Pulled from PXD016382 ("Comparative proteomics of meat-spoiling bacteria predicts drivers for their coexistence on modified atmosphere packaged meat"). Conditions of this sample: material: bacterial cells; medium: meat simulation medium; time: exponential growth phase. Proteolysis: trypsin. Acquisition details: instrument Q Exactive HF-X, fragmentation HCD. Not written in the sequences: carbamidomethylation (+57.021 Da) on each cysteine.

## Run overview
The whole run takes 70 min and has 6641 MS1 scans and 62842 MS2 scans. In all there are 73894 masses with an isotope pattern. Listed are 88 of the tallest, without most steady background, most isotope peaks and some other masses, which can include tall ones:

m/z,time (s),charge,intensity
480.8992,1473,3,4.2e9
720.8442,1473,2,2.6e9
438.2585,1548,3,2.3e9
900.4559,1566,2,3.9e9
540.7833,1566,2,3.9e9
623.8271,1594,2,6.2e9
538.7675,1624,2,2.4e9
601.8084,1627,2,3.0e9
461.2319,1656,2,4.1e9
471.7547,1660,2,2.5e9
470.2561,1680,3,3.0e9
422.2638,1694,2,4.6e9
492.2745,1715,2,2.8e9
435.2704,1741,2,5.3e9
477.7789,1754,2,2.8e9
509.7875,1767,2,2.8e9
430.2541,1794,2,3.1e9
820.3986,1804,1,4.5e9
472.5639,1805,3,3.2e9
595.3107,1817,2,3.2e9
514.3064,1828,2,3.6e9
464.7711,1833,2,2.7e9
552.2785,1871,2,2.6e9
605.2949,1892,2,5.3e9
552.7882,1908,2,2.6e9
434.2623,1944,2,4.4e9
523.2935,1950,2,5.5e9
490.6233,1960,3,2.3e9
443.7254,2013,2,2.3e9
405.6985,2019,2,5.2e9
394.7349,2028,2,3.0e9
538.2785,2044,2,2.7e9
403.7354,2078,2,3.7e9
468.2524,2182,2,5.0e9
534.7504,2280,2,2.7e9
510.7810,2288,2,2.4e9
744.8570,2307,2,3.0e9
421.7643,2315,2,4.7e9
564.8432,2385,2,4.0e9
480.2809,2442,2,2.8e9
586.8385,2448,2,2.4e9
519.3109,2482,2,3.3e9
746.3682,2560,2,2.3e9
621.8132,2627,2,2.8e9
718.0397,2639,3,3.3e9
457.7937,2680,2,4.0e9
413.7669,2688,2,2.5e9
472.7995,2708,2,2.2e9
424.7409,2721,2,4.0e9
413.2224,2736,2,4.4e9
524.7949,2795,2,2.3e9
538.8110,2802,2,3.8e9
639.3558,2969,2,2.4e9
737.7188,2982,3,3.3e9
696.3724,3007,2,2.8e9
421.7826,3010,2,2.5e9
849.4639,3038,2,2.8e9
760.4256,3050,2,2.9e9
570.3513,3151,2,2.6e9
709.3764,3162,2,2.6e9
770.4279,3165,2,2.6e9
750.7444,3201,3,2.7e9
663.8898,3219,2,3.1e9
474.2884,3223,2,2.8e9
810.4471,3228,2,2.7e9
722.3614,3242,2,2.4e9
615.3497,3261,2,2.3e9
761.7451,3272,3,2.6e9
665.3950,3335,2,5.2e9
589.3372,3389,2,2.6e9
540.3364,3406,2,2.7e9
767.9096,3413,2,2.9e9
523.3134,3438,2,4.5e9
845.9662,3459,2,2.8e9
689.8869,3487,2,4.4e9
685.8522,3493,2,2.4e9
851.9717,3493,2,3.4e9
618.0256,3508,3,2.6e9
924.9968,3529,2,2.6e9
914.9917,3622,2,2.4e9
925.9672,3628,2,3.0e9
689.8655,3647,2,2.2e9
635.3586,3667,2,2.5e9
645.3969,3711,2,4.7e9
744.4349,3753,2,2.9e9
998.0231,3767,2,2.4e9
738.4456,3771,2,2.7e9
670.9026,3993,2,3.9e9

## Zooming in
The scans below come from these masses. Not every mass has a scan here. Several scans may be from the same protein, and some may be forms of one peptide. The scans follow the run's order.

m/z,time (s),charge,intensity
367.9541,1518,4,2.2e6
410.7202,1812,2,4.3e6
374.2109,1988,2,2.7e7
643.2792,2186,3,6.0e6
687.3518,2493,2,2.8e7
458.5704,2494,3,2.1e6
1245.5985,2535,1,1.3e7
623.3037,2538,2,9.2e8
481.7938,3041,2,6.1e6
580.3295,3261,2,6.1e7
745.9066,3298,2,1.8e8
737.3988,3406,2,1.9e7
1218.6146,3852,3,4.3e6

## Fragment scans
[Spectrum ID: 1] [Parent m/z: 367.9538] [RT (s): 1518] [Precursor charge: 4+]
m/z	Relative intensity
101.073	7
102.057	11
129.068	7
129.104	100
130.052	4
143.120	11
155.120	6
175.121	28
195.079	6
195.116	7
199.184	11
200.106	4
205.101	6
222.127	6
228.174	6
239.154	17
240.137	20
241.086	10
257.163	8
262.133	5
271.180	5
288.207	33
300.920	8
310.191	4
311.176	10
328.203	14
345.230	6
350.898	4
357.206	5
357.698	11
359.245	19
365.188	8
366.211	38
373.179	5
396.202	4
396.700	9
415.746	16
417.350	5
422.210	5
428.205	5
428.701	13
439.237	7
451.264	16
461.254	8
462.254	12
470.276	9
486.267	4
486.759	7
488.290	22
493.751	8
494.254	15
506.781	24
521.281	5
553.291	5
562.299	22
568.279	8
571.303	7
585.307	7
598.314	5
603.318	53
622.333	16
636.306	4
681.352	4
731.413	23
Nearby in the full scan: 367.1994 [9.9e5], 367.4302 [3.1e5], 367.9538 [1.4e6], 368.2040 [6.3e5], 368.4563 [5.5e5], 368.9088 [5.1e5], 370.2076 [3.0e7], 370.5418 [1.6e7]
Peak labels: y1 = 175.12 | y2 = 288.21 | y3 = 359.25 | y4 = 488.29 | y5 = 603.32 | y6 = 731.41 | y6++ = 366.21 | y7++ = 415.75 | y8++ = 451.26 | y10++ = 571.30 | b2 = 257.16 | b3 = 328.20 | b4 = 439.24 | b5 = 568.28 | y2-NH3 = 271.18 | y4-H2O = 470.28 | y5-H2O = 585.31 | y6-H2O++ = 357.21 | y6-NH3++ = 357.70 | y9-H2O++ = 506.78 | y10-H2O++ = 562.30 | y11-NH3++ = 598.31 | b2-H2O = 239.15 | b2-NH3 = 240.14 | b3-H2O = 310.19 | b3-NH3 = 311.18 | b4-NH3 = 422.21 | int. QA = 200.11 | int. VK = 228.17 | int. Q[-17.0265]E = 241.09 | int. KDE = 373.18 | imm(Q) = 101.07 | imm(E) = 102.06
Best hit: KQAQ[-17.0265]EAVKDEAIR (confidence 75%)
Protein: Small ribosomal subunit protein uS2 (rpsB, A0AAW9K438), if the peptide is right

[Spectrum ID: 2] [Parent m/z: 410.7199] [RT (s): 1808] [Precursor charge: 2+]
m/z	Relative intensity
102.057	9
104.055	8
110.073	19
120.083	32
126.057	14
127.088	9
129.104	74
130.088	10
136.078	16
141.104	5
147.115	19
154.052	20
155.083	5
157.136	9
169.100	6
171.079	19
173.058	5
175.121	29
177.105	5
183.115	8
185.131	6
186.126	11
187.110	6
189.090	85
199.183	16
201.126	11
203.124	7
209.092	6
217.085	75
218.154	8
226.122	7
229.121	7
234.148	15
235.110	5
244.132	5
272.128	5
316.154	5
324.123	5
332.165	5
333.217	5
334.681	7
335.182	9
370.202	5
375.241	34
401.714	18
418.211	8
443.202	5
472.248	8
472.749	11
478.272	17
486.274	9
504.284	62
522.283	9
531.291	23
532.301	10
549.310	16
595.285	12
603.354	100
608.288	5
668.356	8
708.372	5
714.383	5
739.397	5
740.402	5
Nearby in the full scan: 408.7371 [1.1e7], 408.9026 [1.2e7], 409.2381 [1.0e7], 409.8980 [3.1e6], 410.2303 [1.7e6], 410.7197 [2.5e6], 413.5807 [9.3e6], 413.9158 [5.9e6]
Peak labels: nothing assigned
Best hit: no reliable match

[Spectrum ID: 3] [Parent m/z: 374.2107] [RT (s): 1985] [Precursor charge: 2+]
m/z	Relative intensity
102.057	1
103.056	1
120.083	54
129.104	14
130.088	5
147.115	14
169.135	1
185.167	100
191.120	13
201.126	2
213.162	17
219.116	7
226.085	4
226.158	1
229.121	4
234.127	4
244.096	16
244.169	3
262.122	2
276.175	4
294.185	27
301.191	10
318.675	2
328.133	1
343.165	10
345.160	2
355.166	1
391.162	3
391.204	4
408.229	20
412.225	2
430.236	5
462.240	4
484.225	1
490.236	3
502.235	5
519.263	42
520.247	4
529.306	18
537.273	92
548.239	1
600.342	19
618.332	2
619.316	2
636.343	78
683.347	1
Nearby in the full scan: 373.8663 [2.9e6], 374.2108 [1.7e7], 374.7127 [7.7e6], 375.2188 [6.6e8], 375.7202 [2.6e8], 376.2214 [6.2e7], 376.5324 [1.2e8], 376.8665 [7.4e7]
Peak labels: y1 = 147.12 | y2 = 244.17 | y3 = 301.19 | y4 = 430.24 | y5 = 529.31 | y6 = 600.34 | b2 = 219.12 | y1-H2O = 129.10 | y1-NH3 = 130.09 | y2-H2O = 226.16 | y4-H2O = 412.23 | a2 = 191.12 | imm(E) = 102.06 | imm(F) = 120.08
Best hit: FAVEGPK (confidence 99%)
Protein: Albumin (ALB, P02769, Bos taurus), a common contaminant

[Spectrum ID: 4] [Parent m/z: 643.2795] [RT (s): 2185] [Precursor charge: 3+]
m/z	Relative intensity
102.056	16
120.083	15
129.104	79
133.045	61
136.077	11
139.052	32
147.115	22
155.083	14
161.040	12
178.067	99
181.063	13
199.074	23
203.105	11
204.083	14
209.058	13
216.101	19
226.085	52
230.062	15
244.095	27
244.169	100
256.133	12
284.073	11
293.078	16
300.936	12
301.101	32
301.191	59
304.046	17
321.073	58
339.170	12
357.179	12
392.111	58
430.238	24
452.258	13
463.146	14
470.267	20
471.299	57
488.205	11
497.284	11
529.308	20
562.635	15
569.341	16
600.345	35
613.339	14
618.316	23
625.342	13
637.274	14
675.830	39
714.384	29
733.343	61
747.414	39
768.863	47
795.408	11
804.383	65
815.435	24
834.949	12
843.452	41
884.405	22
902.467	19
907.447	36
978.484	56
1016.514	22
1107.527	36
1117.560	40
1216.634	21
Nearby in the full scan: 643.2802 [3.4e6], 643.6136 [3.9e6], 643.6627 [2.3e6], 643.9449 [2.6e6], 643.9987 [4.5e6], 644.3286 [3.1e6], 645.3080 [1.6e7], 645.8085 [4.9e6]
Compared with scan 3, this peptide measures about 1180.41 Da heavier. Recurring here: scan 3's y1, y2, y3, y4, y5 and y6.
Peak labels: y1 = 147.12 | y2 = 244.17 | y3 = 301.19 | y4 = 430.24 | y5 = 529.31 | y6 = 600.35 | y7 = 747.41 | y8 = 907.45 | y9 = 978.48 | y10 = 1107.53 | y11++ = 618.32 | y12++ = 675.83 | y13++ = 733.34 | y14++ = 768.86 | y15++ = 804.38 | y16++ = 884.41 | b2 = 321.07 | b3 = 392.11 | b4 = 463.15 | y1-H2O = 129.10 | a1 = 133.05 | a2 = 293.08 | precursor-H2O+++ = 637.27 | int. GP = 155.08 | int. AVEG = 357.18 | int. DDKE = 488.21 | imm(E) = 102.06 | imm(F) = 120.08
Best hit: CCAADDKEACFAVEGPK (confidence 99%)
Protein: Albumin (ALB, P02769, Bos taurus), a common contaminant

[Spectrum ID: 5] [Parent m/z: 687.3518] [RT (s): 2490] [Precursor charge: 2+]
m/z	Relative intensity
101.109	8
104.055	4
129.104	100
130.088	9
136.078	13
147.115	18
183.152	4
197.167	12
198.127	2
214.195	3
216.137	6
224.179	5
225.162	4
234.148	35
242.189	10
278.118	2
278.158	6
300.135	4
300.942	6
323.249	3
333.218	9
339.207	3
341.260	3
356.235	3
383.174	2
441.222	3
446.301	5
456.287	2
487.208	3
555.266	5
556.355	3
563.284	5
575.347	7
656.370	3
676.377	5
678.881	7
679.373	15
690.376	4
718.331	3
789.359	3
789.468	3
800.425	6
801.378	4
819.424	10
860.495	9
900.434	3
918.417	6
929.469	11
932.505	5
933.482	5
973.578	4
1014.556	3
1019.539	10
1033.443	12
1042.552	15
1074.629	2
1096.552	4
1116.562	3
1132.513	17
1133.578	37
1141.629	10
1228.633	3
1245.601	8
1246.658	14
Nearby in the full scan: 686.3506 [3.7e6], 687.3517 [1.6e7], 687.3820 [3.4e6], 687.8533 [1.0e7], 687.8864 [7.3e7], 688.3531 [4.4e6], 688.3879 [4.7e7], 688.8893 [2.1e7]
Peak labels: y1 = 147.12 | y2 = 278.16 | y3 = 441.22 | y4 = 555.27 | y5 = 718.33 | y7 = 918.42 | y8 = 1033.44 | y9 = 1132.51 | y10 = 1245.60 | b2 = 242.19 | b3 = 341.26 | b4 = 456.29 | b6 = 656.37 | b8 = 933.48 | b9 = 1096.55 | y1-H2O = 129.10 | y1-NH3 = 130.09 | b2-H2O = 224.18 | b2-NH3 = 225.16 | b3-H2O = 323.25 | a1 = 101.11 | a2 = 214.20 | imm(M) = 104.06 | imm(Y) = 136.08
Best hit: KLVDEAYNYMK (confidence 99%)
Protein: Small ribosomal subunit protein uS2 (rpsB, A0AAW9K438)

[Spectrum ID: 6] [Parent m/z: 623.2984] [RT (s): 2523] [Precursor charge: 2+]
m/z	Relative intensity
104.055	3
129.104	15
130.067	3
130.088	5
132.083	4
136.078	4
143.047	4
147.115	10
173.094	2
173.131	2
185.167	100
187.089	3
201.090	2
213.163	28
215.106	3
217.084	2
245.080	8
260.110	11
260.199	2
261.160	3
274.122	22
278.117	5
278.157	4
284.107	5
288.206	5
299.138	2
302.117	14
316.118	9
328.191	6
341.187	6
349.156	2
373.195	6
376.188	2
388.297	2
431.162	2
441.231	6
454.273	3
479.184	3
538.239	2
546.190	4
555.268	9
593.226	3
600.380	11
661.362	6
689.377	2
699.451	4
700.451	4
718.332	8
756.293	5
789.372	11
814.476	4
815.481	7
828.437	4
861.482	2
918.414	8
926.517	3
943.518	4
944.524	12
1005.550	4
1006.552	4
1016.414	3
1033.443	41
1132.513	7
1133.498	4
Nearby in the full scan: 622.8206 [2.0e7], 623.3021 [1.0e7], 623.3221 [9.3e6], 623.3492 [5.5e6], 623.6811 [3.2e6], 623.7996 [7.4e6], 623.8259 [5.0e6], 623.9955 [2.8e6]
Against scan 5, this peptide measures about 128.11 Da lighter. Shared peaks include that scan's y1, y2, y4, y5, y7, y8 and y9.
Peak labels: y1 = 147.12 | y2 = 278.16 | y4 = 555.27 | y5 = 718.33 | y6 = 789.37 | y7 = 918.41 | y8 = 1033.44 | y9 = 1132.51 | b2 = 213.16 | b3 = 328.19 | y1-H2O = 129.10 | y1-NH3 = 130.09 | y4-NH3 = 538.24 | y8-NH3 = 1016.41 | a2 = 185.17 | int. EA-CO = 173.09 | int. EA = 201.09 | int. VD = 215.11 | int. DE-CO = 217.08 | int. DE = 245.08 | int. YN = 278.12 | int. DEA = 316.12 | int. AYN = 349.16 | int. DEAY = 479.18 | imm(M) = 104.06 | imm(Y) = 136.08
Best hit: LVDEAYNYMK (confidence 90%)
Protein: Small ribosomal subunit protein uS2 (rpsB, A0AAW9K438)
Looks chimeric with: DWEDVPDKIK [z=2] - y2 = 260.20 | b2 = 302.12 | y3 = 388.30 | b3 = 431.16 | b4 = 546.19 | y5 = 600.38 | y6 = 699.45 | y7 = 814.48 | y8 = 943.52

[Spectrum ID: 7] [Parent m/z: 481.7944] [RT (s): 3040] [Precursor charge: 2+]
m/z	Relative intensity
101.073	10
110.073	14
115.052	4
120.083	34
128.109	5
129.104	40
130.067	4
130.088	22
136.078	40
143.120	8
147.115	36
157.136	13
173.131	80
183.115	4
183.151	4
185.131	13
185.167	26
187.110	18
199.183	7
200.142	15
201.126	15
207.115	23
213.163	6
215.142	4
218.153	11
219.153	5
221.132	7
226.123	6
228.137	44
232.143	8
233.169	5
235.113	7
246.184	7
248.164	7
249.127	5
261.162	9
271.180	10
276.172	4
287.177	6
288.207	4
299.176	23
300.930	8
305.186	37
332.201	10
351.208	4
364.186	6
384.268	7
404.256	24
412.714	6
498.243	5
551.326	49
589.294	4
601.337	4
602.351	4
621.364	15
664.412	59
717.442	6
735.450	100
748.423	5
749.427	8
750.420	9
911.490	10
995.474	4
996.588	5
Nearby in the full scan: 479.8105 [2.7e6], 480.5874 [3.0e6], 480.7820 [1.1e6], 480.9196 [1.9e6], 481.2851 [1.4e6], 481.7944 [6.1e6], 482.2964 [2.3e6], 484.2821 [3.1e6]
Peak labels: y1 = 147.12 | y2 = 248.16 | y3 = 305.19 | y4 = 404.26 | y5 = 551.33 | y6 = 664.41 | y7 = 735.45 | b2 = 115.05 | b3 = 228.14 | b4 = 299.18 | y1-H2O = 129.10 | y1-NH3 = 130.09 | y3-H2O = 287.18 | y7-H2O = 717.44 | a3 = 200.14 | a4 = 271.18 | int. IA-CO = 157.14 | int. IA = 185.13 | int. LF-CO = 233.17 | int. LF = 261.16 | int. ALF = 332.20 | imm(F) = 120.08
Best hit: GGIALFVGTK (confidence 99%)
Protein: Small ribosomal subunit protein uS2 (rpsB, A0AAW9K438)

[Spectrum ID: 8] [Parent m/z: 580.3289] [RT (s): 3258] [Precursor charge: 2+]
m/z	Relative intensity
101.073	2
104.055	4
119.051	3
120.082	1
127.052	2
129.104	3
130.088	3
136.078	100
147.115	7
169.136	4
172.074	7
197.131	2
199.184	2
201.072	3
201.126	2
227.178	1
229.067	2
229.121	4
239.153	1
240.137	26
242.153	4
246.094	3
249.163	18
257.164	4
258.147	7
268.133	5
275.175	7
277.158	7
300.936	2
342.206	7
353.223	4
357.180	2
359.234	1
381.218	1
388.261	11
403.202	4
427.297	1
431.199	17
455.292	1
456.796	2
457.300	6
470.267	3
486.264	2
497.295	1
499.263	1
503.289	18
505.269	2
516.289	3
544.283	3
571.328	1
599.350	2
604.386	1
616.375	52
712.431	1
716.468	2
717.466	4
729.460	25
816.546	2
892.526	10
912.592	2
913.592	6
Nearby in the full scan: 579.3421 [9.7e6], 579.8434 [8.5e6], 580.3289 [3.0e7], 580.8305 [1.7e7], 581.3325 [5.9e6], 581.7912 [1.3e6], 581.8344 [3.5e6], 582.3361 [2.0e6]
Peak labels: y1 = 147.12 | y2 = 275.18 | y3 = 388.26 | y4 = 503.29 | y5 = 616.38 | y6 = 729.46 | y7 = 892.53 | b3 = 268.13 | b4 = 431.20 | b5 = 544.28 | y1-H2O = 129.10 | y1-NH3 = 130.09 | y2-H2O = 257.16 | y2-NH3 = 258.15 | y4-NH3 = 486.26 | y5-NH3 = 599.35 | y6-NH3 = 712.43 | a2 = 127.05 | a3 = 240.14 | a4 = 403.20 | a5 = 516.29 | precursor-H2O++ = 571.33 | int. II-CO = 199.18 | int. ID-CO = 201.13 | int. II = 227.18 | int. ID = 229.12 | int. LQ = 242.15 | int. IY-CO = 249.16 | int. IY = 277.16 | int. IID = 342.21 | int. DLQ = 357.18 | int. IIDL = 455.29 | int. IDLQ = 470.27 | int. YIID = 505.27 | imm(Q) = 101.07 | imm(Y) = 136.08
Best hit: N[-17.0265]GIYIIDLQK (confidence 40%)
Protein: Small ribosomal subunit protein uS2 (rpsB, A0AAW9K438), if the peptide is right

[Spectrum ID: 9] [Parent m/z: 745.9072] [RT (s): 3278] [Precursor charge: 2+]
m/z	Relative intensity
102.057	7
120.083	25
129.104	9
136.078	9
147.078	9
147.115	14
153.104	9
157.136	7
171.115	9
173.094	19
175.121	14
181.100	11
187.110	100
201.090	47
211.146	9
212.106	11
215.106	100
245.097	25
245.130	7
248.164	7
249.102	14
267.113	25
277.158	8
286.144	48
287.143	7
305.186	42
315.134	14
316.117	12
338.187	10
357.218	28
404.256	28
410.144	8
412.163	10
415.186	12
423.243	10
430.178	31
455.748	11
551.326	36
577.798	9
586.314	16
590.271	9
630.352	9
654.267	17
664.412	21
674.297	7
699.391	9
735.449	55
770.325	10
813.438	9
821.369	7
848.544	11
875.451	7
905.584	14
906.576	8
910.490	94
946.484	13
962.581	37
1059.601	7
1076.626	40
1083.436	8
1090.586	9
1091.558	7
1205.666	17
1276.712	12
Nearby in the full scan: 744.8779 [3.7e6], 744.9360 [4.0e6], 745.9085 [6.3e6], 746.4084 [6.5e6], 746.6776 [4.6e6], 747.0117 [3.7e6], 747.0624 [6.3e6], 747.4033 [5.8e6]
Relative to scan 7, the neutral mass is about 528.23 Da heavier. The peaks in common include that scan's y1, y2, y3, y4, y5, y6 and y7.
Peak labels: y1 = 147.12 | y2 = 248.16 | y3 = 305.19 | y4 = 404.26 | y5 = 551.33 | y6 = 664.41 | y7 = 735.45 | y8 = 848.54 | y10 = 962.58 | y11 = 1076.63 | y12 = 1205.67 | y13 = 1276.71 | b2 = 215.11 | b3 = 286.14 | b4 = 415.19 | y1-H2O = 129.10 | y11-NH3 = 1059.60 | a2 = 187.11 | int. VA = 171.12 | int. AE-CO = 173.09 | int. AE = 201.09 | int. AEN = 315.13 | imm(E) = 102.06 | imm(F) = 120.08
Best hit: DVAENGGIALFVGTK (confidence 99%)
Protein: Small ribosomal subunit protein uS2 (rpsB, A0AAW9K438)
Looks chimeric with: EHYPFFM[+15.9949]DPM[+15.9949]PNLYFTR [z=3] - y1 = 175.12 | b2 = 267.11 | y3 = 423.24 | b3 = 430.18 | y5 = 699.39 | y6 = 813.44 | b6 = 821.37 | y7 = 910.49 | b8 = 1083.44

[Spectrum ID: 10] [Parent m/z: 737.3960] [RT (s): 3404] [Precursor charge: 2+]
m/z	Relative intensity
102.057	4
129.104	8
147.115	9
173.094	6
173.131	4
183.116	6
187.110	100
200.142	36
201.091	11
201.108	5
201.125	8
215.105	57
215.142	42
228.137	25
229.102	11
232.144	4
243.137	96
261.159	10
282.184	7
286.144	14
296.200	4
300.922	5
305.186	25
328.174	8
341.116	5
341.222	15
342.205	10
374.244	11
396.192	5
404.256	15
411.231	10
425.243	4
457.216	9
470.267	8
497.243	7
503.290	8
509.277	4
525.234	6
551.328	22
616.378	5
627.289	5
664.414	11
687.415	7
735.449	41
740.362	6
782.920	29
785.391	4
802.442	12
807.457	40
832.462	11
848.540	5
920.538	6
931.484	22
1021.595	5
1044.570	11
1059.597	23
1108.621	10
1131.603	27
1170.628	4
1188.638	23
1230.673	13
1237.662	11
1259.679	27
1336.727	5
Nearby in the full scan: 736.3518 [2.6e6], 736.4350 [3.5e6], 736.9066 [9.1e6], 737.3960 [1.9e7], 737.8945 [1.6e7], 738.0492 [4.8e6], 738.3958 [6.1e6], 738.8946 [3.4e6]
Against scan 9, this peptide measures about 17.02 Da lighter. Shared peaks include scan 9's b3, y1, y3, y4, y5, y6, y7 and y8. Moved by the same mass: scan 9's y11 to 1059.60, y12 to 1188.64, y13 to 1259.68.
Peak labels: y1 = 147.12 | y3 = 305.19 | y4 = 404.26 | y5 = 551.33 | y6 = 664.41 | y7 = 735.45 | y8 = 848.54 | y11 = 1059.60 | y12 = 1188.64 | y13 = 1259.68 | b2 = 215.11 | b3 = 286.14 | y1-H2O = 129.10 | y12-H2O = 1170.63 | a2 = 187.11 | int. GGI = 228.14 | int. EN[-17.0265]GG = 341.12 | imm(E) = 102.06
Best hit: DVAEN[-17.0265]GGIALFVGTK (confidence 70%)
Protein: Small ribosomal subunit protein uS2 (rpsB, A0AAW9K438), if the peptide is right

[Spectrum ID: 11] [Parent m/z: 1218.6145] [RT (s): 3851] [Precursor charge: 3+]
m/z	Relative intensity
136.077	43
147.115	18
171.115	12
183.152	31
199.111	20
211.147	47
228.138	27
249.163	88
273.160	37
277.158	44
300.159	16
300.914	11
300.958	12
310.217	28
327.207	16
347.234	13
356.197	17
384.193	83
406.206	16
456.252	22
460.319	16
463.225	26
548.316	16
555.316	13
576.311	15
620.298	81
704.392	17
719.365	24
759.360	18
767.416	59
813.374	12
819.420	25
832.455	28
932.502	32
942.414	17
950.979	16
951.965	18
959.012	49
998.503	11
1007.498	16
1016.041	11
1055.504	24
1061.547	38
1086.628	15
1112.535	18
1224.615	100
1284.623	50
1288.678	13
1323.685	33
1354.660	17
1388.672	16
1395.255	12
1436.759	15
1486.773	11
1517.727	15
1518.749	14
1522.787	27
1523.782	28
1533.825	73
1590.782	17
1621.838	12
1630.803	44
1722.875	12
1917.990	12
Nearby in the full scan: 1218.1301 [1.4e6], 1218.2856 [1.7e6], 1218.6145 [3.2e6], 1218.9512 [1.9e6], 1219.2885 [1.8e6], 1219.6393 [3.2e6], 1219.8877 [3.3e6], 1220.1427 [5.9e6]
Peak labels: nothing assigned
Best hit: no peptide assigned

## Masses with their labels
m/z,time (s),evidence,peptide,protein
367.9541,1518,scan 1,KQAQ[-17.0265]EAVKDEAIR (uncertain),"rpsB, if the peptide is right"
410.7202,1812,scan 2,unknown,-
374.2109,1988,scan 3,FAVEGPK,"ALB of Bos taurus, a contaminant"
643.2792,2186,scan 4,CCAADDKEACFAVEGPK,"ALB of Bos taurus, a contaminant"
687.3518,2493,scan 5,KLVDEAYNYMK,rpsB
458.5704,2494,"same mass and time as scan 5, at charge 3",KLVDEAYNYMK,rpsB
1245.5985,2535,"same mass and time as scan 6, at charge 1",LVDEAYNYMK,rpsB
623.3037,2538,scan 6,LVDEAYNYMK,rpsB
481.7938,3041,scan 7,GGIALFVGTK,rpsB
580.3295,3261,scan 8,N[-17.0265]GIYIIDLQK (only a guess),"rpsB, if the peptide is right"
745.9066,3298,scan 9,DVAENGGIALFVGTK,rpsB
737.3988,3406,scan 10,DVAEN[-17.0265]GGIALFVGTK (uncertain),"rpsB, if the peptide is right"
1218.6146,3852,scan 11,unknown,-

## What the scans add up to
- Scans 3 and 4: 2 peptides of Albumin (ALB, P02769, Bos taurus), a common contaminant. These scans cover residues 581-597 of its 607 residues.
- Scans 5, 6, 7 and 9: 4 peptides of Small ribosomal subunit protein uS2 (rpsB, A0AAW9K438). These scans cover residues 48-73 of its 264 residues. Scans 1, 8 and 10 may belong here too.